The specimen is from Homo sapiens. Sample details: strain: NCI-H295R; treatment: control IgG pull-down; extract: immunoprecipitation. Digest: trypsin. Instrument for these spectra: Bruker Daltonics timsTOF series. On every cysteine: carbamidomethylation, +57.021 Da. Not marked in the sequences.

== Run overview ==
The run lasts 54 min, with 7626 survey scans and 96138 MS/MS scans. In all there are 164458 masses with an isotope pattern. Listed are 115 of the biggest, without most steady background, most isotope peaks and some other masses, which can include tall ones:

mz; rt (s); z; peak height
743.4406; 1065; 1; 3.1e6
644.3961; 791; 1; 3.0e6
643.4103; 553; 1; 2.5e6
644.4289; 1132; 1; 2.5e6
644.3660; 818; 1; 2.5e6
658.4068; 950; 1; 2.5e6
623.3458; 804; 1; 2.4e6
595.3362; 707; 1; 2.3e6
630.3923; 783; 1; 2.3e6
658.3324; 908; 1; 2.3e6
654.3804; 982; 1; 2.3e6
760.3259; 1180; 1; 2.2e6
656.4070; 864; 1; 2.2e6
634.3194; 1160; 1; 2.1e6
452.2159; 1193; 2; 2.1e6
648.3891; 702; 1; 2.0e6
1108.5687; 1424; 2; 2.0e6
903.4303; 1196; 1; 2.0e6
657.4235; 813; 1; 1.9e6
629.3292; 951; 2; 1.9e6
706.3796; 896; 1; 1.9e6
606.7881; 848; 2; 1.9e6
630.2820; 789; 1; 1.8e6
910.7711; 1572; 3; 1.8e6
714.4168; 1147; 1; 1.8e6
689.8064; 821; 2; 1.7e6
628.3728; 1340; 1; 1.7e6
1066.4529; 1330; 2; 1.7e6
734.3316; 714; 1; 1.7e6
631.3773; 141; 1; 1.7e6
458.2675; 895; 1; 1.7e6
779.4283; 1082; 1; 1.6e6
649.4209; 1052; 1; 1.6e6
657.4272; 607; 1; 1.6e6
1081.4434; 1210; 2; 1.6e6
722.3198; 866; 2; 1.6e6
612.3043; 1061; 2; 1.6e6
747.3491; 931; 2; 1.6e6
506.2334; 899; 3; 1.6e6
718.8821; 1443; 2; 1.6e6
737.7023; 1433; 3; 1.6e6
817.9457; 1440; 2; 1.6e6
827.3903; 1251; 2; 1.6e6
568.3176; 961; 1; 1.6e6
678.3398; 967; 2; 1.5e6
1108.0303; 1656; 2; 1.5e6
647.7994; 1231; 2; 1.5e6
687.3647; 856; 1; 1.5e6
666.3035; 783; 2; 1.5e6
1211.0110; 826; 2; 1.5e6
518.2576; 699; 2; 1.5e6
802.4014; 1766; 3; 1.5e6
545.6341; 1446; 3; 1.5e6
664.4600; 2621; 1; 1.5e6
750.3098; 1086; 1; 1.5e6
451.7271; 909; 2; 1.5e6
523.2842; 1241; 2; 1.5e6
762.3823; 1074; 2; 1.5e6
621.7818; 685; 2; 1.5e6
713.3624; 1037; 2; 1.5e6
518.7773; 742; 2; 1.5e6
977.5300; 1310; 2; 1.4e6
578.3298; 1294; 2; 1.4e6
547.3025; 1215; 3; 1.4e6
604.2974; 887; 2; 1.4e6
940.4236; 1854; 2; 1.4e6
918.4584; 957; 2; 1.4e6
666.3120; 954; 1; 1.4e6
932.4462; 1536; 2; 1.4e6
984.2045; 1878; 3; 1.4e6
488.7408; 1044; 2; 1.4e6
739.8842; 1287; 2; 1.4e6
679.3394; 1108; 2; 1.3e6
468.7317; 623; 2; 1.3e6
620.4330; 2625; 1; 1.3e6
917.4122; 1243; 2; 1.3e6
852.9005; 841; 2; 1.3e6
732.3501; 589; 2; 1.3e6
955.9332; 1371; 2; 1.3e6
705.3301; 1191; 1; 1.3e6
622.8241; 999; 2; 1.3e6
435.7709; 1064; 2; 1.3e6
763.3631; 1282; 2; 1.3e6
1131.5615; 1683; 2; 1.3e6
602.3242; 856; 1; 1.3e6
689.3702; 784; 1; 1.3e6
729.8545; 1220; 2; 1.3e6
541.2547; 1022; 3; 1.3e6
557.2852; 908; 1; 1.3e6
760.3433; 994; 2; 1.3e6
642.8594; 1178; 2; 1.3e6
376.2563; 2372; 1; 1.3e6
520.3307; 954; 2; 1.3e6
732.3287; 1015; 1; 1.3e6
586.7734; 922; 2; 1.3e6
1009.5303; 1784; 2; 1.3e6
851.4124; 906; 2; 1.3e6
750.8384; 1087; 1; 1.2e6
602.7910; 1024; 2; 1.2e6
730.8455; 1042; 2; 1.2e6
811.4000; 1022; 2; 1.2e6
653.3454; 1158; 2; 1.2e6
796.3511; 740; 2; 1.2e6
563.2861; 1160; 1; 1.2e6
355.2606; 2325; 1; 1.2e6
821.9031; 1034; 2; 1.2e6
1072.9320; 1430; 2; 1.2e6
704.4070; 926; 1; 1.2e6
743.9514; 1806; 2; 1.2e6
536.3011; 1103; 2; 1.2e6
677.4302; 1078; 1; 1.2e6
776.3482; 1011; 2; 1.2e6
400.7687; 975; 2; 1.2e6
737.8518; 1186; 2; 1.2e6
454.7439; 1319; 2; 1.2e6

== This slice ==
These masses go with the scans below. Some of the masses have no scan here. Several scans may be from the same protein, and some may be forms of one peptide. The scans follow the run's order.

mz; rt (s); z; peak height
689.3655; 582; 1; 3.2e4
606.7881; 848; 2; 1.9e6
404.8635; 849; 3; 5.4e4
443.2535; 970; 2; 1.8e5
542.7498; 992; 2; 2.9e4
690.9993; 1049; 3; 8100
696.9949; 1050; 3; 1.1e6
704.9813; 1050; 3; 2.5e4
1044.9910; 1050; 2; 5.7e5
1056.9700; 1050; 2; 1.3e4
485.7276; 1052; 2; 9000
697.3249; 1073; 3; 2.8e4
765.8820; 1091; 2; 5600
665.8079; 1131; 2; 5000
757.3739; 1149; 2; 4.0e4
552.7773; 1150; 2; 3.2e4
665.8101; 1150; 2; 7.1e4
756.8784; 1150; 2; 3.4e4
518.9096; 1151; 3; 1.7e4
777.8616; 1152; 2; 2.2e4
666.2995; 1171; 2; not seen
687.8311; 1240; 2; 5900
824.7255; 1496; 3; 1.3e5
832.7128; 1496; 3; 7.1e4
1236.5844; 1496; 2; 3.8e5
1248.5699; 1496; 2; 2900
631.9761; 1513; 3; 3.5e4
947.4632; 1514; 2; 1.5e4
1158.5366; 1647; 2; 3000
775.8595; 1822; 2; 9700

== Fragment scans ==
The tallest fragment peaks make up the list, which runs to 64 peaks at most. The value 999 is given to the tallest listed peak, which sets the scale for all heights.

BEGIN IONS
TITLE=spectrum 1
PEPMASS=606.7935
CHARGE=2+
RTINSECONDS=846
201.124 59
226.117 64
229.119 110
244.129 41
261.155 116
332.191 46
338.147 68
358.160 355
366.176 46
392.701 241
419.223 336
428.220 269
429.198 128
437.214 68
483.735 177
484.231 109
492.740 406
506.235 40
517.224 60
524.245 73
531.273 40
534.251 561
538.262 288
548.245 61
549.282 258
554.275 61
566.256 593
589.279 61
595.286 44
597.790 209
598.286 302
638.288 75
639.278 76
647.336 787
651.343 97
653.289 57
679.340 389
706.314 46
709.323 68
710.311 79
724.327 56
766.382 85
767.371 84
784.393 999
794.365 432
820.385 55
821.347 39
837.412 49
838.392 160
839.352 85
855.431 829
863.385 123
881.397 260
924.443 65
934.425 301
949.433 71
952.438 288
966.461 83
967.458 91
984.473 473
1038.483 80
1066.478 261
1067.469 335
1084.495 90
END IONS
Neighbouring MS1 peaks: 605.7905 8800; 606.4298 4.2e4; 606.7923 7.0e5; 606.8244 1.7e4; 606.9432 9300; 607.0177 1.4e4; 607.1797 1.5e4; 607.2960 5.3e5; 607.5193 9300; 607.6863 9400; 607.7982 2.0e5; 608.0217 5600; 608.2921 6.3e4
Assignment: DLEAHIDSANK
Conf.: very strong
Source protein: Myosin-9 (MYH9, P35579)
Peaks accounted for: {"201.124": "a2", "229.119": "b2", "244.129": "y2-17", "261.155": "y2", "332.191": "y3", "338.147": "internal-EAH", "358.160": "b3", "366.176": "internal-HID", "392.701": "y7^2", "419.223": "y4", "428.220": "y8^2", "429.198": "b4", "437.214": "internal-AHID", "483.735": "y9-18^2", "484.231": "y9-17^2", "492.740": "y9^2", "517.224": "y5-17", "534.251": "y5", "538.262": "a5", "548.245": "b5-18", "549.282": "y10^2", "566.256": "b5", "597.790": "prec-18^2", "598.286": "prec-17^2", "647.336": "y6", "651.343": "a6", "679.340": "b6", "766.382": "y7-18", "767.371": "y7-17", "784.393": "y7", "794.365": "b7", "855.431": "y8", "863.385": "b8-18", "881.397": "b8", "924.443": "a9", "934.425": "b9-18", "952.438": "b9", "966.461": "y9-18", "967.458": "y9-18 iso1", "984.473": "y9", "1038.483": "a10", "1066.478": "b10"}

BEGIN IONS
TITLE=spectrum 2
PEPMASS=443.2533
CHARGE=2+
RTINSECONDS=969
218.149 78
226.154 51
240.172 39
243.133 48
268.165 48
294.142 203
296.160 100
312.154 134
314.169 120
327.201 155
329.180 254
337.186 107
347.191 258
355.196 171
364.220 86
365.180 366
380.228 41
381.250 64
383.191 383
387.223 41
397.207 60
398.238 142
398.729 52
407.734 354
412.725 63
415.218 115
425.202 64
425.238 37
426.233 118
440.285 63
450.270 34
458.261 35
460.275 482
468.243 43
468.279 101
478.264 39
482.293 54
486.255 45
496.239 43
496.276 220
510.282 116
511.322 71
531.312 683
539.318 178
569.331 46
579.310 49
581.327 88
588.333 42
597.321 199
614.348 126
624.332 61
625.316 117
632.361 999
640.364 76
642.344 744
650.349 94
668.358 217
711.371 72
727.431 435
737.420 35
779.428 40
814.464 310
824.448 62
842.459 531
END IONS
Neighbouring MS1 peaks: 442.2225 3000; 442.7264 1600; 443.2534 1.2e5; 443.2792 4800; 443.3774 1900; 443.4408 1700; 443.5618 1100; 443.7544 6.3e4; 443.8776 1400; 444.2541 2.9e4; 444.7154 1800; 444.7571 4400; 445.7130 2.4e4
Assignment: ASIT[Dehydrated]ALEAK
Conf.: moderate
Source protein: Myosin-9 (MYH9, P35579), if the peptide is right
Peaks accounted for: {"218.149": "y2", "243.133": "internal-LE", "268.165": "internal-IT[Dehydrated]A", "296.160": "internal-ALE-18", "314.169": "internal-ALE", "327.201": "a4", "329.180": "y3-18", "337.186": "b4-18", "347.191": "y3", "355.196": "b4", "364.220": "y7^2", "381.250": "internal-IT[Dehydrated]AL", "397.207": "internal-T[Dehydrated]ALE", "398.238": "a5", "398.729": "y8-18^2", "407.734": "y8^2", "426.233": "b5", "460.275": "y4", "511.322": "a6", "531.312": "y5", "539.318": "b6", "597.321": "y6-17", "614.348": "y6", "640.364": "a7", "650.349": "b7-18", "668.358": "b7", "727.431": "y7", "814.464": "y8"}

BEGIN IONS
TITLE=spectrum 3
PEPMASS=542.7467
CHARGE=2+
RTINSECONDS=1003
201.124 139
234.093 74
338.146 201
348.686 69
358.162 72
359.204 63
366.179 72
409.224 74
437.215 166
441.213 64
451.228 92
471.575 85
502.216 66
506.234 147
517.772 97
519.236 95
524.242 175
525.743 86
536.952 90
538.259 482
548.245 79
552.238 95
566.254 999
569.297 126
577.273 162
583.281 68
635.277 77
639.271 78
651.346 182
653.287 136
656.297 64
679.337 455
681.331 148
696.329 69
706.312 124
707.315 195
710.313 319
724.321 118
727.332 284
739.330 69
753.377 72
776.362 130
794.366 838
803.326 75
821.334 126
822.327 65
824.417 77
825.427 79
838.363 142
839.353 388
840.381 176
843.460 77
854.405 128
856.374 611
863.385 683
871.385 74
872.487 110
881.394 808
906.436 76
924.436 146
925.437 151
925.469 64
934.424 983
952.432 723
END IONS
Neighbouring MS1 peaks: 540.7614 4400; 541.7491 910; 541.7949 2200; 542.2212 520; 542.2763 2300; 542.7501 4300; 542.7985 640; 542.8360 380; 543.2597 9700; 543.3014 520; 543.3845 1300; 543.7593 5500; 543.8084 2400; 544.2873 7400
Against scan 1, this peptide measures about 128.09 Da lighter. Recurring here: scan 1's b3, b5, b6, b7, b8 and b9. Moved by the same mass: that scan's y6 to 519.236 (y5 here), y7 to 656.297 (y6 here), y8 to 727.332 (y7 here), y9 to 856.374 (y8 here).
Assignment: DLEAHIDSAN
Conf.: very strong
Source protein: Myosin-9 (MYH9, P35579)
Peaks accounted for: {"201.124": "a2", "338.146": "internal-EAH", "358.162": "b3", "437.215": "internal-AHID", "451.228": "internal-LEAH", "502.216": "y5-17", "519.236": "y5", "538.259": "a5", "548.245": "b5-18", "566.254": "b5", "639.271": "y6-17", "651.346": "a6", "656.297": "y6", "679.337": "b6", "710.313": "y7-17", "727.332": "y7", "794.366": "b7", "838.363": "y8-18", "839.353": "y8-17", "856.374": "y8", "863.385": "b8-18", "881.394": "b8", "924.436": "a9", "925.437": "a9 iso1", "934.424": "b9-18", "952.432": "b9"}

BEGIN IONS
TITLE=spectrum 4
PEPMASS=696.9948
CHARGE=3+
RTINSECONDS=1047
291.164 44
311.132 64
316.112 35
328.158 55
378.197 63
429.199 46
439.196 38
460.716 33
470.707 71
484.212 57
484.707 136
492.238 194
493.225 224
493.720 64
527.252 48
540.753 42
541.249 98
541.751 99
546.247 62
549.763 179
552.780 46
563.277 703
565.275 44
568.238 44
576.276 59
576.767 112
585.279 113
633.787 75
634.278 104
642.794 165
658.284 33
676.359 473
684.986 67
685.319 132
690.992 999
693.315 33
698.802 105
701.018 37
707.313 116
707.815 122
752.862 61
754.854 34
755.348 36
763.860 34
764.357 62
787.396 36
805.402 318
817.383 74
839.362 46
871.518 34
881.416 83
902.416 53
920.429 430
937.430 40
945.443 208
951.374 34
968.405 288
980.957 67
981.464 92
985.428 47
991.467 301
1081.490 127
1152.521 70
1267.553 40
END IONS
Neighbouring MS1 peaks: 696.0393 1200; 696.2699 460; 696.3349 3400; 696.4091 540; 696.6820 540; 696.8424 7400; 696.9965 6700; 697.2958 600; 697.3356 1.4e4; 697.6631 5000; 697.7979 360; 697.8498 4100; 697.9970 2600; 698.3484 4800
Assignment: QAQQERDELADEIANSSGK
Conf.: very strong
Source protein: Myosin-9 (MYH9, P35579)
Peaks accounted for: {"291.164": "y3", "311.132": "b3-17", "316.112": "internal-ADE", "328.158": "b3", "378.197": "y4", "429.199": "internal-DELA", "439.196": "b4-17", "460.716": "y9^2", "484.212": "b8-18^2", "484.707": "b8-17^2", "492.238": "y5", "493.225": "b8^2", "540.753": "b9-18^2", "541.249": "b9-17^2", "541.751": "b9-17^2 iso1", "546.247": "y6-17", "549.763": "b9^2", "552.780": "y11^2", "563.277": "y6", "568.238": "b5-17", "576.276": "b10-18^2", "576.767": "b10-17^2", "585.279": "b10^2", "633.787": "b11-18^2", "634.278": "b11-17^2", "642.794": "b11^2", "676.359": "y7", "690.992": "prec-18^3", "698.802": "b12-17^2", "707.313": "b12^2", "707.815": "b12^2 iso1", "752.862": "y14^2", "754.854": "b13-18^2", "755.348": "b13-17^2", "763.860": "b13^2", "764.357": "b13^2 iso1", "787.396": "y8-18", "805.402": "y8", "817.383": "y15^2", "839.362": "b7-17", "881.416": "y16^2", "902.416": "y9-18", "920.429": "y9", "945.443": "y17^2", "968.405": "b8-17", "980.957": "y18^2", "981.464": "y18^2 iso1", "985.428": "b8", "991.467": "y10", "1081.490": "b9-17", "1152.521": "b10-17", "1267.553": "b11-17"}

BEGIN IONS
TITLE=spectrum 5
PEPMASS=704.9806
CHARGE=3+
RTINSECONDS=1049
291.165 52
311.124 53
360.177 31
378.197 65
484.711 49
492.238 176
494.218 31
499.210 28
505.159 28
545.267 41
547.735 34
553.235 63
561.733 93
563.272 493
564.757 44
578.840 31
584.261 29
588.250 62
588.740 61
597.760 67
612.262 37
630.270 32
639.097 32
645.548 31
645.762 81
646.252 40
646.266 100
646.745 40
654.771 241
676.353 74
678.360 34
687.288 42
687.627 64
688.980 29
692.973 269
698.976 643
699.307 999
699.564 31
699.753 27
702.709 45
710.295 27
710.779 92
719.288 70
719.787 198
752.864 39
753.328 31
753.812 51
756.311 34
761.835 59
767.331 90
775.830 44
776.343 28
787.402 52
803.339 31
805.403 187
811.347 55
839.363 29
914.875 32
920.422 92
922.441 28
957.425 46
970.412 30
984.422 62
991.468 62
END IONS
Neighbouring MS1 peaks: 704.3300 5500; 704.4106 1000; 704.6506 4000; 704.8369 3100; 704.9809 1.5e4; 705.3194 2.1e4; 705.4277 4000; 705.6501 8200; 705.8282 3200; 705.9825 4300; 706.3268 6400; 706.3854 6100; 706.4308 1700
Compared with scan 4, this peptide measures about 23.96 Da heavier. The peaks in common include scan 4's y4, y5, y6, y7, y8, y9, y10 and y14^2. Moved by the same mass, divided by the ion's charge: that scan's b9^2 to 561.733, b11^2 to 654.771, b12^2 to 719.288, b13^2 to 775.830, y17^2 to 957.425.
Assignment: QAQQERDELADEIANSSGK with an aluminium ion in place of three protons (+23.958 Da); the site is not settled
Conf.: strong
Source protein: Myosin-9 (MYH9, P35579)
Peaks accounted for: {"291.165": "y3", "378.197": "y4", "492.238": "y5", "545.267": "y6-18", "553.235": "b9-17^2", "561.733": "b9^2", "563.272": "y6", "588.250": "b10-18^2", "588.740": "b10-17^2", "645.762": "b11-18^2", "646.266": "b11-17^2", "654.771": "b11^2", "676.353": "y7", "698.976": "prec-18^3", "699.307": "prec-17^3", "710.295": "b12-18^2", "710.779": "b12-17^2", "719.288": "b12^2", "752.864": "y14^2", "767.331": "b13-17^2", "775.830": "b13^2", "787.402": "y8-18", "805.403": "y8", "811.347": "b14^2", "920.422": "y9", "957.425": "y17^2", "984.422": "y18-17^2", "991.468": "y10"}

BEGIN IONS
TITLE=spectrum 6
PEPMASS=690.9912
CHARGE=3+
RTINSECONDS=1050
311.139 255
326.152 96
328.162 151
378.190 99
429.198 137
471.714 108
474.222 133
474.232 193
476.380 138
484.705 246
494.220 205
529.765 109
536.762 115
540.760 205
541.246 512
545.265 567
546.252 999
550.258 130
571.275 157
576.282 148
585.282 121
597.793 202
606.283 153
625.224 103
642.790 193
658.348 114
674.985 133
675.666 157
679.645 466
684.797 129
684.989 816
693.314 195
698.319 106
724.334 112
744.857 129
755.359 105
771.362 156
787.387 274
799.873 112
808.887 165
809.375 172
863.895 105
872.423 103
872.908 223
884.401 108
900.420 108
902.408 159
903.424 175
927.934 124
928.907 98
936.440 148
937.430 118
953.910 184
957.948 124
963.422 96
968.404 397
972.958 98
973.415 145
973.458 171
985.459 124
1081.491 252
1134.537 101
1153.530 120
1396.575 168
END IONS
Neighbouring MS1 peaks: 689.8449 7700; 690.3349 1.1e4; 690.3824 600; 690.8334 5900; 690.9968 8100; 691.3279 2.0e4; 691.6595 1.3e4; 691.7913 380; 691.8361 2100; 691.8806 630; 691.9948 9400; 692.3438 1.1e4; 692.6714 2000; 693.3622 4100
Assignment: QAQQERDELADEIANS[Dehydrated]SGK
Conf.: very weak
Alternative assignments: QAQQERDELADEIANSS[Dehydrated]GK [very weak]
Localization is not certain.
Source protein: Myosin-9 (MYH9, P35579), if the peptide is right
Peaks accounted for, taking the likeliest candidate: {"311.139": "b3-17", "328.162": "b3", "429.198": "internal-DELA", "474.232": "y5", "484.705": "b8-17^2", "540.760": "b9-18^2", "541.246": "b9-17^2", "545.265": "y6", "576.282": "b10-18^2", "585.282": "b10^2", "642.790": "b11^2", "658.348": "y7", "684.989": "prec-18^3", "698.319": "b12-18^2", "724.334": "b6-17", "755.359": "b13-17^2", "787.387": "y8", "799.873": "y15-17^2", "863.895": "y16-17^2", "872.423": "y16^2", "884.401": "y9-18", "902.408": "y9", "927.934": "y17-17^2", "936.440": "y17^2", "968.404": "b8-17", "973.458": "y10", "1081.491": "b9-17", "1396.575": "b12-17"}

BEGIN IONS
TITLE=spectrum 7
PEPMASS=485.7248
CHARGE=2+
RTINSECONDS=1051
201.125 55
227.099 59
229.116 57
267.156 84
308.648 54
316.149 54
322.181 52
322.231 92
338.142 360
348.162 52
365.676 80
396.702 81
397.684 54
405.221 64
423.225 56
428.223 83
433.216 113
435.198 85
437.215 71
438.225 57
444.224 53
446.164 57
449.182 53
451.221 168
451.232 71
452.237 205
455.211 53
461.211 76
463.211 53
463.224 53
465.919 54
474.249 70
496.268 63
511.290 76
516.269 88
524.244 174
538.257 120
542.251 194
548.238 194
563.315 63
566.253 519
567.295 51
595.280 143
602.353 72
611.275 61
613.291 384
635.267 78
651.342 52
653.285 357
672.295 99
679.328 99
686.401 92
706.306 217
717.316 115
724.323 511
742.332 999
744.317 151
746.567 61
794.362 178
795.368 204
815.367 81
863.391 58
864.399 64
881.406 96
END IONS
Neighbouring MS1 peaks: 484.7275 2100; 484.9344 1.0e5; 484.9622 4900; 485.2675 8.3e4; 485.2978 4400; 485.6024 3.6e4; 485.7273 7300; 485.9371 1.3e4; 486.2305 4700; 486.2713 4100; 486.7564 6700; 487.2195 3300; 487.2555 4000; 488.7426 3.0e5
Compared with scan 3, the neutral mass is about 114.04 Da lighter. Recurring here: scan 3's b5, b6, b7 and b8. Shifted by that mass: that scan's y6 to 542.251 (y5 here), y7 to 613.291 (y6 here), y8 to 742.332 (y7 here).
Assignment: DLEAHIDSA
Conf.: very strong
Source protein: Myosin-9 (MYH9, P35579)
Peaks accounted for: {"201.125": "a2", "229.116": "b2", "316.149": "internal-IDS", "338.142": "internal-EAH", "397.684": "b7^2", "437.215": "internal-AHID", "524.244": "y5-18", "538.257": "a5", "542.251": "y5", "548.238": "b5-18", "566.253": "b5", "595.280": "y6-18", "613.291": "y6", "651.342": "a6", "679.328": "b6", "724.323": "y7-18", "742.332": "y7", "794.362": "b7", "863.391": "b8-18", "864.399": "b8-18 iso1", "881.406": "b8"}

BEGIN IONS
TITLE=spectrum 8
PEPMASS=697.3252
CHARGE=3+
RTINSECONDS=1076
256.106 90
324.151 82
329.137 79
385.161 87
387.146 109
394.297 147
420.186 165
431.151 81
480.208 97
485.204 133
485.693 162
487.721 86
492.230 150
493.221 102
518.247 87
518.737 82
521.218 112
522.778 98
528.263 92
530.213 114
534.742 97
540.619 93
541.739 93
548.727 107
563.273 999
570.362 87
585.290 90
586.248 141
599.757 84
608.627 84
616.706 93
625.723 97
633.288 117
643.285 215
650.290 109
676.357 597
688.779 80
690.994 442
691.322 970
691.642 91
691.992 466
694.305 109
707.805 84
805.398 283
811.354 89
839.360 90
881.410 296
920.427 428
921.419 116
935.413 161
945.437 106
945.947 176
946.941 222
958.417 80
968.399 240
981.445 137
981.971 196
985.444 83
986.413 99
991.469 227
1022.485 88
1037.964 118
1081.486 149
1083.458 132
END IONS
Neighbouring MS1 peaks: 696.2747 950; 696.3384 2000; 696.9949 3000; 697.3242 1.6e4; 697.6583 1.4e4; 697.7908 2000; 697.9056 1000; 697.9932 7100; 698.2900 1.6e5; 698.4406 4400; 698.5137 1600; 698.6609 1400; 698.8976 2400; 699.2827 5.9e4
Relative to scan 4, this peptide measures about 0.99 Da heavier. The peaks in common include scan 4's y5, y6, y7, y8, y9, y10 and y16^2. Shifted by that mass, divided by the ion's charge: scan 4's b8 to 986.413, b11^2 to 643.285, b12^2 to 707.805, y17^2 to 945.947, y18^2 to 981.445.
Assignment: QAQ[Deamidated]QERDELADEIANSSGK
Conf.: weak
Alternative assignments: Q[Deamidated]AQQERDELADEIANSSGK [weak]
Localization is not certain.
Source protein: Myosin-9 (MYH9, P35579)
Peaks accounted for, taking the likeliest candidate: {"420.186": "b7-18^2", "485.204": "b8-17^2", "487.721": "y10-17^2", "492.230": "y5", "541.739": "b9-17^2", "563.273": "y6", "586.248": "b5", "643.285": "b11^2", "676.357": "y7", "691.322": "prec-18^3", "691.642": "prec-17^3", "707.805": "b12^2", "805.398": "y8", "839.360": "b7-18", "881.410": "y16^2", "920.427": "y9", "935.413": "b17-17^2", "945.947": "y17^2", "958.417": "a8", "968.399": "b8-18", "981.445": "y18^2", "986.413": "b8", "991.469": "y10", "1081.486": "b9-18"}

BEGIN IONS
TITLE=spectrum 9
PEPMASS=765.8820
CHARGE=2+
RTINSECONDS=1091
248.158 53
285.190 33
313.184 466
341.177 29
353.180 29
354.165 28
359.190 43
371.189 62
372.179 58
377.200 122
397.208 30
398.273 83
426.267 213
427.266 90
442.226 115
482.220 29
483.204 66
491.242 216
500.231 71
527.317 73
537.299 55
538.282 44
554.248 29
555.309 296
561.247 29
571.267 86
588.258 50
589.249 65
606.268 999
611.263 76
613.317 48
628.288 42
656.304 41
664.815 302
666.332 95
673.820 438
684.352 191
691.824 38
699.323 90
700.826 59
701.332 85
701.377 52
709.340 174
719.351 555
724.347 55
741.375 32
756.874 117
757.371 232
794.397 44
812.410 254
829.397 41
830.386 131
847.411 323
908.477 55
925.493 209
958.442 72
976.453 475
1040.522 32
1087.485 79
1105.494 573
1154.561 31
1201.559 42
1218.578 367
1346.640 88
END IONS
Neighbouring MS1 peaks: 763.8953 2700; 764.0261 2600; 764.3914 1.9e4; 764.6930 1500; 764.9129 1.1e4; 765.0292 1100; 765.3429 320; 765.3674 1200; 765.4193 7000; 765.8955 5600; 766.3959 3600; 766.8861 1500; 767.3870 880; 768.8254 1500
Assignment: IAQLEEQLDNETK
Conf.: very strong
Source protein: Myosin-9 (MYH9, P35579)
Peaks accounted for: {"248.158": "y2", "285.190": "a3", "313.184": "b3", "353.180": "internal-QLE-18", "359.190": "y3-18", "371.189": "internal-QLE", "377.200": "y3", "398.273": "a4", "426.267": "b4", "442.226": "internal-AQLE", "491.242": "y4", "500.231": "internal-QLEE", "527.317": "a5", "537.299": "b5-18", "538.282": "b5-17", "555.309": "b5", "588.258": "y5-18", "606.268": "y5", "664.815": "y11-18^2", "673.820": "y11^2", "684.352": "b6", "700.826": "y12-17^2", "701.332": "y12-17^2 iso1", "709.340": "y12^2", "719.351": "y6", "756.874": "prec-18^2", "757.371": "prec-17^2", "794.397": "b7-18", "812.410": "b7", "829.397": "y7-18", "830.386": "y7-17", "847.411": "y7", "925.493": "b8", "958.442": "y8-18", "976.453": "y8", "1040.522": "b9", "1087.485": "y9-18", "1105.494": "y9", "1154.561": "b10", "1201.559": "y10-17", "1218.578": "y10", "1346.640": "y11"}

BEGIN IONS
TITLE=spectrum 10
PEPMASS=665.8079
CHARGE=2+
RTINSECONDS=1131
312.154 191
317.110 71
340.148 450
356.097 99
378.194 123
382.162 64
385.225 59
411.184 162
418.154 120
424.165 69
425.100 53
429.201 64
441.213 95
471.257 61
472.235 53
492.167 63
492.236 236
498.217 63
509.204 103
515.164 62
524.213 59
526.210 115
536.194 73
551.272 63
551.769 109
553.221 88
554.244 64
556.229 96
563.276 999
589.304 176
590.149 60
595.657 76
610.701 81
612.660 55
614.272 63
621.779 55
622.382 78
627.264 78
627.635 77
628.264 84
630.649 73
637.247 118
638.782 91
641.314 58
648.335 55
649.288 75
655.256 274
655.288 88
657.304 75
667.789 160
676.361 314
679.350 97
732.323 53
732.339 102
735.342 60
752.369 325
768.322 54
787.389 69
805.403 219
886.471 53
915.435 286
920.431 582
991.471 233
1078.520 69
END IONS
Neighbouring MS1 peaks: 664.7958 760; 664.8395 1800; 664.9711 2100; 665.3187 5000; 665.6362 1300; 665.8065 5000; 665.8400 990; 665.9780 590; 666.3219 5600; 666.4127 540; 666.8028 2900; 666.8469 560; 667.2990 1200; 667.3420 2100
Compared with scan 4, the neutral mass is about 758.36 Da lighter. Recurring here: scan 4's y4, y5, y6, y7, y8, y9 and y10.
Assignment: D[Dehydrated]ELADEIANSSGK
Conf.: weak
Alternative assignments: DE[Dehydrated]LADEIANSSGK [very weak]
Localization is not certain.
Source protein: Myosin-9 (MYH9, P35579)
Peaks accounted for, taking the likeliest candidate: {"312.154": "a3", "340.148": "b3", "378.194": "y4", "411.184": "b4", "492.236": "y5", "498.217": "a5", "526.210": "b5", "563.276": "y6", "627.264": "a6", "637.247": "b6-18", "655.256": "b6", "657.304": "prec-17^2", "676.361": "y7", "787.389": "y8-18", "805.403": "y8", "920.431": "y9", "991.471": "y10"}

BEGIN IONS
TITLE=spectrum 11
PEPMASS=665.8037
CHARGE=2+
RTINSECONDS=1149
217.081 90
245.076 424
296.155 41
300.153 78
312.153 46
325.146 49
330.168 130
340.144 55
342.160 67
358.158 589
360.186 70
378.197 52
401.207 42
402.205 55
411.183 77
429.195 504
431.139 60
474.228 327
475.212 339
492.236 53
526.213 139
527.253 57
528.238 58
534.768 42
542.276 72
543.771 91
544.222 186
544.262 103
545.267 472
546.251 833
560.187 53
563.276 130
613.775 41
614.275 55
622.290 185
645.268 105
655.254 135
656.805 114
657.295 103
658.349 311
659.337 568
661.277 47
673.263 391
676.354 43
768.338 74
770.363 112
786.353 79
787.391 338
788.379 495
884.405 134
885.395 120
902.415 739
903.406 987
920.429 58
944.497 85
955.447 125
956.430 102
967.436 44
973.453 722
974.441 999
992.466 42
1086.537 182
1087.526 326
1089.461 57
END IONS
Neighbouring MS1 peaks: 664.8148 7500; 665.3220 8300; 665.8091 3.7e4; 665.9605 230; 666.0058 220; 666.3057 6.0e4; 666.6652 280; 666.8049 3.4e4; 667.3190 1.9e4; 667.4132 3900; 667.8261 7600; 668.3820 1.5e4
Assignment: none found

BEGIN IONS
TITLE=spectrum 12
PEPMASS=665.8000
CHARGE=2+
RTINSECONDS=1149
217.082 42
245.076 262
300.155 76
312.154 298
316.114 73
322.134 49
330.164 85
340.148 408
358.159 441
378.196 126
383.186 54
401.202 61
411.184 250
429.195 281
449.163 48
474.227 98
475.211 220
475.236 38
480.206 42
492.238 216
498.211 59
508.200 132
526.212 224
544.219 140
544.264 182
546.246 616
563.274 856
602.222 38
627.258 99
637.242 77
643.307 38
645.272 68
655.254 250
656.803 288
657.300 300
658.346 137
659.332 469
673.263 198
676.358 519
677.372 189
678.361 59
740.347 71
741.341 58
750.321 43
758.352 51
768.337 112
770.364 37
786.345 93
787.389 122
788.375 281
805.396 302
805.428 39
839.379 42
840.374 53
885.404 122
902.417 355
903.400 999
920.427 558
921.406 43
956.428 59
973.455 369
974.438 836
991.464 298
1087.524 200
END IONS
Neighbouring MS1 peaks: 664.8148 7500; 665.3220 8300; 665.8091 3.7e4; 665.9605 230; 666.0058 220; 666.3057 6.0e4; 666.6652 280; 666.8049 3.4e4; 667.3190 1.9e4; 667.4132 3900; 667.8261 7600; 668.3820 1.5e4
Relative to scan 4, this peptide measures about 758.38 Da lighter. Recurring here: scan 4's y4, y5, y6, y7 and y8.
Assignment: DELAD[Dehydrated]EIANSSGK
Conf.: moderate
Alternative assignments: DELADE[Dehydrated]IANSSGK [very weak]
Localization is not certain.
Source protein: Myosin-9 (MYH9, P35579)
Peaks accounted for, taking the likeliest candidate: {"217.082": "a2", "245.076": "b2", "330.164": "a3", "340.148": "b3-18", "358.159": "b3", "378.196": "y4", "401.202": "a4", "411.184": "b4-18", "429.195": "b4", "474.227": "y5-18", "475.211": "y5-17", "492.238": "y5", "508.200": "b5-18", "526.212": "b5", "546.246": "y6-17", "563.274": "y6", "627.258": "a6", "637.242": "b6-18", "655.254": "b6", "656.803": "prec-18^2", "657.300": "prec-17^2", "658.346": "y7-18", "659.332": "y7-17", "676.358": "y7", "740.347": "a7", "750.321": "b7-18", "768.337": "b7", "787.389": "y8-18", "788.375": "y8-17", "805.396": "y8", "839.379": "b8", "902.417": "y9", "956.428": "y10-17", "973.455": "y10"}

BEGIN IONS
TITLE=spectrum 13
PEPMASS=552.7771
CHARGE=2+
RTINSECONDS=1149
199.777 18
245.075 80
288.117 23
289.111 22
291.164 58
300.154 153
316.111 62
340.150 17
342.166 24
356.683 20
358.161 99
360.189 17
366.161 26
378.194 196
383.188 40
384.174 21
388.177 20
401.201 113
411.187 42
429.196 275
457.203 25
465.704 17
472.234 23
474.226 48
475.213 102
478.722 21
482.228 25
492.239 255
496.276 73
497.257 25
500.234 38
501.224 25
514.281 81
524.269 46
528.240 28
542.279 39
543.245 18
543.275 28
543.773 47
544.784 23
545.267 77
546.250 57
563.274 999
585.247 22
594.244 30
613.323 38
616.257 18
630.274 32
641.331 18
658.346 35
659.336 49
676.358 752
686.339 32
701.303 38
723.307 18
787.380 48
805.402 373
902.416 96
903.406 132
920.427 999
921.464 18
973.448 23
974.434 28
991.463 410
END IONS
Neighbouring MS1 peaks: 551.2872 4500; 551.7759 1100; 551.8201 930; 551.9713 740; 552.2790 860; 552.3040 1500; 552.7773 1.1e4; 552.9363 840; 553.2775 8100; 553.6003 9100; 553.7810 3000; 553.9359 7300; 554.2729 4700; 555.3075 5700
Against scan 4, the neutral mass is about 984.42 Da lighter. Recurring here: that scan's y3, y4, y5, y6, y7, y8, y9 and y10.
Assignment: LADEIANSSGK
Conf.: very strong
Source protein: Myosin-9 (MYH9, P35579)
Peaks accounted for: {"245.075": "internal-DE", "289.111": "internal-NSS", "291.164": "y3", "300.154": "b3", "316.111": "internal-ADE", "340.150": "internal-DEI-18", "358.161": "internal-DEI", "360.189": "y4-18", "378.194": "y4", "401.201": "a4", "411.187": "b4-18", "429.196": "b4", "474.226": "y5-18", "475.213": "y5-17", "492.239": "y5", "514.281": "a5", "524.269": "b5-18", "542.279": "b5", "543.773": "prec-18^2", "545.267": "y6-18", "546.250": "y6-17", "563.274": "y6", "658.346": "y7-18", "659.336": "y7-17", "676.358": "y7", "805.402": "y8", "902.416": "y9-18", "903.406": "y9-17", "920.427": "y9", "973.448": "y10-18", "974.434": "y10-17", "991.463": "y10"}

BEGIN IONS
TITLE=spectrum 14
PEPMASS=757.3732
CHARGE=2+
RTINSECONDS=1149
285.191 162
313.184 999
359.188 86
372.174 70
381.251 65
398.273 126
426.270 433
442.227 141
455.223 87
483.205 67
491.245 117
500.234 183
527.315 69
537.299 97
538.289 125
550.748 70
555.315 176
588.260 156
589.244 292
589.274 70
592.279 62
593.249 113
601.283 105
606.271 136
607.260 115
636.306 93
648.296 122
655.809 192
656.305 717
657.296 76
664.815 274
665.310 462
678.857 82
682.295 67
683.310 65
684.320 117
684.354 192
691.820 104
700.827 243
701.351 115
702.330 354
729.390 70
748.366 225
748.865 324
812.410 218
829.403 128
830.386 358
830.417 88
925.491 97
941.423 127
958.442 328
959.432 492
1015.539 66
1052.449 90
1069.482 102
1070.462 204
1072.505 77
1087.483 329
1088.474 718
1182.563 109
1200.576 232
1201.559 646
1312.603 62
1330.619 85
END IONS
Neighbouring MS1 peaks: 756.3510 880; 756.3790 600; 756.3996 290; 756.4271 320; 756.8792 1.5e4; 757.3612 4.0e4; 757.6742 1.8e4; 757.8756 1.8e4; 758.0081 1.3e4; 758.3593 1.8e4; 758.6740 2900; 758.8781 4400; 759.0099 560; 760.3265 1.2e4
Assignment: no confident match

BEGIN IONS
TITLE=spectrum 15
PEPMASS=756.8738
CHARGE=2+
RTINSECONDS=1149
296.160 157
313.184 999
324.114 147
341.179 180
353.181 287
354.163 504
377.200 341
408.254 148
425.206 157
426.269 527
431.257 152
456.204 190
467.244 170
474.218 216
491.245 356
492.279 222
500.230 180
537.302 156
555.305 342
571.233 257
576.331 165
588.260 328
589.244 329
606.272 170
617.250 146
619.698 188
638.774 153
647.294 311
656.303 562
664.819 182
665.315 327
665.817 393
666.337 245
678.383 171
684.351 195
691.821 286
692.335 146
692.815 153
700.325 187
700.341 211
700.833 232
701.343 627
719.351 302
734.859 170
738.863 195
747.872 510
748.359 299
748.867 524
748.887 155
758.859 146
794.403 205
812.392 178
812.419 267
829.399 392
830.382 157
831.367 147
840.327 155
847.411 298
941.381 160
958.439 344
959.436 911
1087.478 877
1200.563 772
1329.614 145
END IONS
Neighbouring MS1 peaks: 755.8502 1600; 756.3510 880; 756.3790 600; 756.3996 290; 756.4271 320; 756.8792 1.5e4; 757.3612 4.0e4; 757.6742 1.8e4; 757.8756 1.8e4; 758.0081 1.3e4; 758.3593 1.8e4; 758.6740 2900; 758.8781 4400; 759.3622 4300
Assignment: IAQLEEQLD[Dehydrated]NETK
Conf.: weak
Alternative assignments: IAQLEE[Dehydrated]QLDNETK [weak]; IAQLE[Dehydrated]EQLDNETK [very weak]
Localization is not certain.
Source protein: Myosin-9 (MYH9, P35579)
Peaks accounted for, taking the likeliest candidate: {"296.160": "b3-17", "313.184": "b3", "377.200": "y3", "408.254": "b4-18", "426.269": "b4", "474.218": "y4-17", "491.245": "y4", "500.230": "internal-QLEE", "537.302": "b5-18", "555.305": "b5", "571.233": "y5-17", "588.260": "y5", "656.303": "y11-17^2", "664.819": "y11^2", "666.337": "b6-18", "684.351": "b6", "691.821": "y12-17^2", "700.341": "y12^2", "701.343": "y6", "747.872": "prec-18^2", "748.359": "prec-17^2", "748.867": "prec-17^2 iso1", "794.403": "b7-18", "812.419": "b7", "829.399": "y7", "958.439": "y8", "1087.478": "y9", "1200.563": "y10"}

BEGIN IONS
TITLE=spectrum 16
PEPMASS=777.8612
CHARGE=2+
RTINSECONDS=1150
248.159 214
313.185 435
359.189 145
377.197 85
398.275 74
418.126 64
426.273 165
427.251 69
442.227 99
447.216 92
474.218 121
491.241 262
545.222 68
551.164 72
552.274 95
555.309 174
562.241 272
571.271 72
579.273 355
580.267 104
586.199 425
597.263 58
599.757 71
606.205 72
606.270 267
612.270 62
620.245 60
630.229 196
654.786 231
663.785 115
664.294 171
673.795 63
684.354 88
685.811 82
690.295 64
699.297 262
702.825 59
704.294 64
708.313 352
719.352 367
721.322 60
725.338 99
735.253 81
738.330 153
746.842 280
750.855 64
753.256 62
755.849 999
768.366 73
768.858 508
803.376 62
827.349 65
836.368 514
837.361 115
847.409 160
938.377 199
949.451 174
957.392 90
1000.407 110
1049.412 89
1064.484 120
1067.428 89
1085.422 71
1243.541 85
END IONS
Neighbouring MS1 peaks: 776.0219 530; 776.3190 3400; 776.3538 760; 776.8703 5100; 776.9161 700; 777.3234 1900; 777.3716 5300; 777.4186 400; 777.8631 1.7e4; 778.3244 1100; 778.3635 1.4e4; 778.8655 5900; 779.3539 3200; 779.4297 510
Relative to scan 9, the neutral mass is about 23.96 Da heavier. The peaks in common include scan 9's b4, b5, y2, y3, y4, y5, y6 and y7. Shifted by that mass: scan 9's b6 to 708.313, b7 to 836.368, b8 to 949.451, b9 to 1064.484, y8 to 1000.407.
Assignment: IAQLEEQLDNETK plus an aluminium ion in place of three protons (+23.958 Da), site not determined
Conf.: strong
Source protein: Myosin-9 (MYH9, P35579)
Peaks accounted for: {"248.159": "y2", "313.185": "b3", "359.189": "y3-18", "377.197": "y3", "398.275": "a4", "426.273": "b4", "442.227": "internal-AQLE", "474.218": "y4-17", "491.241": "y4", "555.309": "b5", "606.270": "y5", "685.811": "y11^2", "690.295": "b6-18", "708.313": "b6", "719.352": "y6", "721.322": "y12^2", "768.858": "prec-18^2", "836.368": "b7", "847.409": "y7", "949.451": "b8", "1000.407": "y8", "1064.484": "b9"}

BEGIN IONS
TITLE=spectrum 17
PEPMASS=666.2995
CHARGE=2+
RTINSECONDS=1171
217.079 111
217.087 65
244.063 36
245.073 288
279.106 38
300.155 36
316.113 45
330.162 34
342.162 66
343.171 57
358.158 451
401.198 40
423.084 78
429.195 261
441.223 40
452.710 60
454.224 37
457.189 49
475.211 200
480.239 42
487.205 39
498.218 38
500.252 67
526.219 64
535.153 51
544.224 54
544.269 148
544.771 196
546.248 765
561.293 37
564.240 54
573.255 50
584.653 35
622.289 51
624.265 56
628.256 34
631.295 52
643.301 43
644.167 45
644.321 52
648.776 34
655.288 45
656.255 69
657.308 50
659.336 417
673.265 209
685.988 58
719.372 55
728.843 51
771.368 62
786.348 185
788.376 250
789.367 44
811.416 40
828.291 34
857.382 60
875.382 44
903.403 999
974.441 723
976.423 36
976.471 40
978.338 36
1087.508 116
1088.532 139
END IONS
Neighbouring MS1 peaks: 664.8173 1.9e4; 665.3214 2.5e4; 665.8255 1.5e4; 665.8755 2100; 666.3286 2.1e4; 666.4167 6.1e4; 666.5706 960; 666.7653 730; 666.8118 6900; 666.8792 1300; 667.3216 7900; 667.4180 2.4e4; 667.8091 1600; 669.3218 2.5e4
Assignment: DELADEIAN[Ammonia-loss]SSGK
Conf.: moderate
Source protein: Myosin-9 (MYH9, P35579), if the peptide is right
Peaks accounted for: {"217.079": "a2", "245.073": "b2", "300.155": "internal-LAD", "316.113": "internal-ADE", "330.162": "a3", "358.158": "b3", "429.195": "b4", "475.211": "y5", "526.219": "b5-18", "544.224": "b5", "544.269": "y11^2", "544.771": "y11^2 iso1", "546.248": "y6", "659.336": "y7", "673.265": "b6", "786.348": "b7", "788.376": "y8", "857.382": "b8", "903.403": "y9", "974.441": "y10", "1087.508": "y11"}

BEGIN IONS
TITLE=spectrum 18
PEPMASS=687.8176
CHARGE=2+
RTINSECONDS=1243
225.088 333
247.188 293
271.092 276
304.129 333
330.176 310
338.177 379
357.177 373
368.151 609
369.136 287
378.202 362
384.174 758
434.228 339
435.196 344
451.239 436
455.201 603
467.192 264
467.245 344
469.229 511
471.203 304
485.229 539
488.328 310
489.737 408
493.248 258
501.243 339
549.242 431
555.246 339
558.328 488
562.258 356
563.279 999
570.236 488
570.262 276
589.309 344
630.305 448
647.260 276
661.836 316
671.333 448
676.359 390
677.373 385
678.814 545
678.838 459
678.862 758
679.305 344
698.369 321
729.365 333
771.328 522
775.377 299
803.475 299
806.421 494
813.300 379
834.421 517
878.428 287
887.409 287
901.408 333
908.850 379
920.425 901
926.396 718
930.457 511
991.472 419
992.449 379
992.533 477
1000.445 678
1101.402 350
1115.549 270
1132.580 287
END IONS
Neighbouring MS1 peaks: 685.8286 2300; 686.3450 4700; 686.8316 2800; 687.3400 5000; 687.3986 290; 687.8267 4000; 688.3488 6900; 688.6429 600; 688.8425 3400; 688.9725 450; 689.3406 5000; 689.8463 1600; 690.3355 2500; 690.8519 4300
Compared with scan 13, the neutral mass is about 270.08 Da heavier. The peaks in common include that scan's y4, y6, y7, y9 and y10. Moved by the same mass: that scan's b3 to 570.236 (b5 here).
Assignment: [Delta:H(2)C(2)]-DELADEIANSSGK
Conf.: strong
Source protein: Myosin-9 (MYH9, P35579)
Peaks accounted for: {"271.092": "b2", "330.176": "y7-17^2", "378.202": "y4", "384.174": "b3", "563.279": "y6", "570.236": "b5", "676.359": "y7", "678.814": "prec-18^2", "679.305": "prec-17^2", "920.425": "y9", "991.472": "y10"}

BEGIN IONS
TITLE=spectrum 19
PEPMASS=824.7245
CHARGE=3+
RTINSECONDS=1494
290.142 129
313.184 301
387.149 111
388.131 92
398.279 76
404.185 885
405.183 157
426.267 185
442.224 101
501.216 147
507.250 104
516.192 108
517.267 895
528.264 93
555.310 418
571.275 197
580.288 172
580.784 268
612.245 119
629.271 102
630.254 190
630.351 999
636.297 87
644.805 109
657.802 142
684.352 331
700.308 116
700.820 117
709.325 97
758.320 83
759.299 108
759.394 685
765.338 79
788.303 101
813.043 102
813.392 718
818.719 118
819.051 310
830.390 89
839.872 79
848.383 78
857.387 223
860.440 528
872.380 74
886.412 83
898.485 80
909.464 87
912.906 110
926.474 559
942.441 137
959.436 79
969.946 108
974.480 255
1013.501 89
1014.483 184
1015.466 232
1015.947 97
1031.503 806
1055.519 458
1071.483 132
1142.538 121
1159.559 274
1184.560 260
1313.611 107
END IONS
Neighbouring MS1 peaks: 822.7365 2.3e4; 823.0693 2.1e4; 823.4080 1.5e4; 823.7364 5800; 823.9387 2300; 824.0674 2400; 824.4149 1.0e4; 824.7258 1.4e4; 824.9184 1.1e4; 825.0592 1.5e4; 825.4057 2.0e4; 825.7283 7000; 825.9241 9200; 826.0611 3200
Assignment: IAQLEEELEEEQGNTELINDR
Conf.: very strong
Source protein: Myosin-9 (MYH9, P35579)
Peaks accounted for: {"290.142": "y2", "313.184": "b3", "387.149": "internal-EEQ", "388.131": "internal-EEE", "404.185": "y3", "426.267": "b4", "442.224": "internal-AQLE", "501.216": "internal-LEEE", "507.250": "y9-18^2", "516.192": "internal-EEEQ", "517.267": "y4", "555.310": "b5", "571.275": "y10-18^2", "580.288": "y10^2", "630.351": "y5", "636.297": "y11-17^2", "644.805": "y11^2", "684.352": "b6", "709.325": "y12^2", "759.394": "y6", "765.338": "y13-17^2", "813.392": "b7", "818.719": "prec-18^3", "819.051": "prec-17^3", "830.390": "y14^2", "860.440": "y7", "898.485": "a8", "926.474": "b8", "959.436": "y16^2", "974.480": "y8", "1013.501": "y9-18", "1014.483": "y9-17", "1031.503": "y9", "1055.519": "b9", "1071.483": "y18-18^2", "1142.538": "y10-17", "1159.559": "y10", "1184.560": "b10", "1313.611": "b11"}

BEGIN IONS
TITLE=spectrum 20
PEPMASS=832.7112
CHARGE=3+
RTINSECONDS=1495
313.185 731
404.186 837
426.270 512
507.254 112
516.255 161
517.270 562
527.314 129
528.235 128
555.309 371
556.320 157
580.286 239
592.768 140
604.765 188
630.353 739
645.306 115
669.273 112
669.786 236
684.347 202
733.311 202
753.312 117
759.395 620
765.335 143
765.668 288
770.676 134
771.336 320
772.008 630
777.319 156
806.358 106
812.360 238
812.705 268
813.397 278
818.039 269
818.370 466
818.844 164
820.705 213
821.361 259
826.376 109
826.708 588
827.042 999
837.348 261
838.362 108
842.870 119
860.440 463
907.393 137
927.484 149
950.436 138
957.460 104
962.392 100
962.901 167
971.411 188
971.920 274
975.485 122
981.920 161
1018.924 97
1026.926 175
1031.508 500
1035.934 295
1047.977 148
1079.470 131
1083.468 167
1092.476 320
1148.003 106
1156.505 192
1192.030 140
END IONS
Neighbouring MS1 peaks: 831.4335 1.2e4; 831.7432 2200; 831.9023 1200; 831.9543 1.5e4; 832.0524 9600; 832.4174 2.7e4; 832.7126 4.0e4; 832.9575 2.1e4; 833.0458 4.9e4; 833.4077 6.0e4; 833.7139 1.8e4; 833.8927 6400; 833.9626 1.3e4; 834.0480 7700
Relative to scan 19, the neutral mass is about 23.96 Da heavier. The peaks in common include scan 19's b6, y3, y4, y5, y6, y7, y9 and y10^2. Shifted by that mass, divided by the ion's charge: that scan's b7 to 837.348, b8 to 950.436, b9 to 1079.470, y16^2 to 971.411.
Assignment: IAQLEEELEEEQGNTELINDR + an aluminium ion in place of three protons (+23.958 Da) (site open)
Conf.: strong
Source protein: Myosin-9 (MYH9, P35579)
Peaks accounted for: {"313.185": "b3", "404.186": "y3", "426.270": "b4", "507.254": "y9-18^2", "516.255": "y9^2", "517.270": "y4", "527.314": "a5", "555.309": "b5", "580.286": "y10^2", "630.353": "y5", "684.347": "b6", "759.395": "y6", "765.335": "y13-17^2", "771.336": "y19^3", "826.708": "prec-18^3", "827.042": "prec-17^3", "837.348": "b7", "860.440": "y7", "950.436": "b8", "957.460": "y8-17", "962.392": "y16-18^2", "962.901": "y16-17^2", "971.411": "y16^2", "971.920": "y16^2 iso1", "1026.926": "y17-18^2", "1031.508": "y9", "1035.934": "y17^2", "1079.470": "b9", "1083.468": "y18-18^2", "1092.476": "y18^2", "1148.003": "y19-17^2", "1156.505": "y19^2", "1192.030": "y20^2"}

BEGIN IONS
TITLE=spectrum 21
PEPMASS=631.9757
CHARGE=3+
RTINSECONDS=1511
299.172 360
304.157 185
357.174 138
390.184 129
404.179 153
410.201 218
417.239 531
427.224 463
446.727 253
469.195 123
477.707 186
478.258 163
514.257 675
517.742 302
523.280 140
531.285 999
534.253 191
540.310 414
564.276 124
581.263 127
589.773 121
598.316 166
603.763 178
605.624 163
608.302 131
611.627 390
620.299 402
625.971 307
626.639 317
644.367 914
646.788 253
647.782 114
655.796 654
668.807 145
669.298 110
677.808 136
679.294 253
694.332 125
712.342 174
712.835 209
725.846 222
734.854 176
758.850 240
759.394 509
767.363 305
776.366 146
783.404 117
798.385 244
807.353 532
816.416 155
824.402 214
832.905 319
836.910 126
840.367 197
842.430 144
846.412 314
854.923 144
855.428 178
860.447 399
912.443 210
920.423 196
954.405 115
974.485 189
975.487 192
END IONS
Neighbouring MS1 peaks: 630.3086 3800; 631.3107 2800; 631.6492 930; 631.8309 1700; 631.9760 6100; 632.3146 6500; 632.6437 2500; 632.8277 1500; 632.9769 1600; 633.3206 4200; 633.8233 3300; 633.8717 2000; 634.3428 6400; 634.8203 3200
Assignment: ANLQIDQINTDLNLER plus an aluminium ion in place of three protons (+23.958 Da), site not determined
Conf.: strong
Source protein: Myosin-9 (MYH9, P35579)
Peaks accounted for: {"299.172": "b3", "304.157": "y2", "357.174": "internal-NLE", "410.201": "b4-17", "417.239": "y3", "427.224": "b4", "514.257": "y4-17", "523.280": "b5-17", "531.285": "y4", "540.310": "b5", "625.971": "prec-18^3", "644.367": "y5", "668.807": "y11-18^2", "669.298": "y11-17^2", "677.808": "y11^2", "679.294": "b6", "725.846": "y12-17^2", "759.394": "y6", "798.385": "y13^2", "807.353": "b7", "842.430": "y7-18", "846.412": "y14-17^2", "854.923": "y14^2", "855.428": "y14^2 iso1", "860.447": "y7", "920.423": "b8", "974.485": "y8", "975.487": "y8 iso1"}

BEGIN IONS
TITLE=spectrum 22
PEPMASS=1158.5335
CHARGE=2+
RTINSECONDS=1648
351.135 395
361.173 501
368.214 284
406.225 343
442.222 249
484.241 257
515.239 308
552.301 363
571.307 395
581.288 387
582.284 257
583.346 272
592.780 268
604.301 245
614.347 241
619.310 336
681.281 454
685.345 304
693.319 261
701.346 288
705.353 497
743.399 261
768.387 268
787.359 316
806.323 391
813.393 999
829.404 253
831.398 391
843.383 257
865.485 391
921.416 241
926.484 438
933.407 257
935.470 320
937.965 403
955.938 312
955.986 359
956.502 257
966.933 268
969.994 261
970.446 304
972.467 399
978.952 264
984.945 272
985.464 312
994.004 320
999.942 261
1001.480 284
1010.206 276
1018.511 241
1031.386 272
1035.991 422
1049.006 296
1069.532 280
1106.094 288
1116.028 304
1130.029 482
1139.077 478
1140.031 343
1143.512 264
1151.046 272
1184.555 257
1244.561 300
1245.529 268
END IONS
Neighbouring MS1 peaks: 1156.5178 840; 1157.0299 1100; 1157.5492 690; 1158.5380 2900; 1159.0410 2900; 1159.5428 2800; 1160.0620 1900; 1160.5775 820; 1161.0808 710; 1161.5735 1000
Against scan 19, this peptide measures about 156.10 Da lighter. Recurring here: that scan's b7, b8 and b10. Moved by the same mass: scan 19's y4 to 361.173 (y3 here).
Assignment: IAQLEEELEEEQGNTELIND
Conf.: weak
Source protein: Myosin-9 (MYH9, P35579), if the peptide is right
Peaks accounted for: {"361.173": "y3", "813.393": "b7", "926.484": "b8", "985.464": "y9-18", "1184.555": "b10"}

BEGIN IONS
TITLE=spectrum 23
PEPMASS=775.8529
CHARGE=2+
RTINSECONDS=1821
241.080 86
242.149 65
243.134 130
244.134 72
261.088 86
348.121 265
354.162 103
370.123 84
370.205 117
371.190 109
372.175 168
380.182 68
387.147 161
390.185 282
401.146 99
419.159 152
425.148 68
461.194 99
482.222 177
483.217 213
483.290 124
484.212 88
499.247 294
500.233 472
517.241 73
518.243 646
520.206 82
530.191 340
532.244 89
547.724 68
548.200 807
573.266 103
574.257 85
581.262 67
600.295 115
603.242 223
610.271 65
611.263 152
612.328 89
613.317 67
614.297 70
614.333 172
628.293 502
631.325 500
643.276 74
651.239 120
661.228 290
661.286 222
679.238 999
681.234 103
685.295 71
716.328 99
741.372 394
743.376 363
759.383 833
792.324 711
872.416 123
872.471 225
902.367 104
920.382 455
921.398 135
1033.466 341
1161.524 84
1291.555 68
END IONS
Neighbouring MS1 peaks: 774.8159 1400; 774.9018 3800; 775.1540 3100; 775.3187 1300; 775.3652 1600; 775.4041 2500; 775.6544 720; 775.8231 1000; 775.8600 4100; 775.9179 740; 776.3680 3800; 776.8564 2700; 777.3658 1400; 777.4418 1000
Assignment: SMEAEMIQLQEEL
Conf.: very strong
Source protein: Myosin-9 (MYH9, P35579)
Peaks accounted for: {"242.149": "internal-IQ", "243.134": "y2-18", "261.088": "internal-ME", "348.121": "b3", "370.205": "internal-QLQ", "371.190": "internal-LQE", "372.175": "y3-18", "387.147": "internal-QEE", "390.185": "y3", "401.146": "b4-18", "419.159": "b4", "483.290": "internal-IQLQ", "499.247": "internal-QLQE", "500.233": "y4-18", "518.243": "y4", "520.206": "a5", "530.191": "b5-18", "548.200": "b5", "613.317": "y5-18", "614.297": "y5-17", "631.325": "y5", "661.228": "b6-18", "679.238": "b6", "741.372": "y6-18", "759.383": "y6", "792.324": "b7", "872.471": "y7", "902.367": "b8-18", "920.382": "b8", "1033.466": "b9", "1161.524": "b10"}

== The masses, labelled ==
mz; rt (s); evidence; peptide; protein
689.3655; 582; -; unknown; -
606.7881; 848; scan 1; DLEAHIDSANK; MYH9
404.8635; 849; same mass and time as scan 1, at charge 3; DLEAHIDSANK; MYH9
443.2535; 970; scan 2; ASIT[Dehydrated]ALEAK (uncertain); MYH9, if the peptide is right
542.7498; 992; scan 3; DLEAHIDSAN; MYH9
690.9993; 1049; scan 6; QAQQERDELADEIANS[Dehydrated]SGK (only a guess); MYH9, if the peptide is right
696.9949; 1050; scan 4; QAQQERDELADEIANSSGK; MYH9
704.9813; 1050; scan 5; QAQQERDELADEIANSSGK plus an aluminium ion in place of three protons (+23.958 Da), site not determined; MYH9
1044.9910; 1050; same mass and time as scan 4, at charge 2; QAQQERDELADEIANSSGK; MYH9
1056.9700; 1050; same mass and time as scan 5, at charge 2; QAQQERDELADEIANSSGK, carrying an aluminium ion in place of three protons (+23.958 Da) at an undetermined site; MYH9
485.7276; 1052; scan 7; DLEAHIDSA; MYH9
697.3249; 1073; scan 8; QAQ[Deamidated]QERDELADEIANSSGK (site uncertain); MYH9
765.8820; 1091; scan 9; IAQLEEQLDNETK; MYH9
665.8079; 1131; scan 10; D[Dehydrated]ELADEIANSSGK (site uncertain); MYH9
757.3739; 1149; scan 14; unknown; -
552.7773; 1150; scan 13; LADEIANSSGK; MYH9
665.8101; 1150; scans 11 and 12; DELAD[Dehydrated]EIANSSGK (site uncertain); MYH9
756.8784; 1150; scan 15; IAQLEEQLD[Dehydrated]NETK (site uncertain); MYH9
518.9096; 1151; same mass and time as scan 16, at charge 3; IAQLEEQLDNETK + an aluminium ion in place of three protons (+23.958 Da) (site open); MYH9
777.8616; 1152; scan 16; IAQLEEQLDNETK and an aluminium ion in place of three protons (+23.958 Da), position not fixed by the fragments; MYH9
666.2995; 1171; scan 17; DELADEIAN[Ammonia-loss]SSGK (uncertain); MYH9, if the peptide is right
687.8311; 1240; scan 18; [Delta:H(2)C(2)]-DELADEIANSSGK; MYH9
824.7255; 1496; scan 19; IAQLEEELEEEQGNTELINDR; MYH9
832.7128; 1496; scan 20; IAQLEEELEEEQGNTELINDR with an aluminium ion in place of three protons (+23.958 Da) (unlocalised); MYH9
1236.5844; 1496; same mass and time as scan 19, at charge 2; IAQLEEELEEEQGNTELINDR; MYH9
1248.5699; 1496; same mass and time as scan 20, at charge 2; IAQLEEELEEEQGNTELINDR, carrying an aluminium ion in place of three protons (+23.958 Da) at an undetermined site; MYH9
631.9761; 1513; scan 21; ANLQIDQINTDLNLER plus an aluminium ion in place of three protons (+23.958 Da), site not determined; MYH9
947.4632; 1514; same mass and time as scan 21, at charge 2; ANLQIDQINTDLNLER + an aluminium ion in place of three protons (+23.958 Da) (site open); MYH9
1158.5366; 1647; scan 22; IAQLEEELEEEQGNTELIND (uncertain); MYH9, if the peptide is right
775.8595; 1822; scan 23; SMEAEMIQLQEEL; MYH9

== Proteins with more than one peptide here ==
- Scans 1, 3, 4, 5, 7, 8, 9, 10, 12, 13, 15, 16, 18, 19, 20, 21 and 23: 10 peptides of Myosin-9 (MYH9, P35579). These scans cover residues 1621-1631, 1677-1689, 1698-1716, 1731-1751, 1755-1770 and 1816-1828 of its 1960 residues. Scans 2, 6, 17 and 22 may belong here too.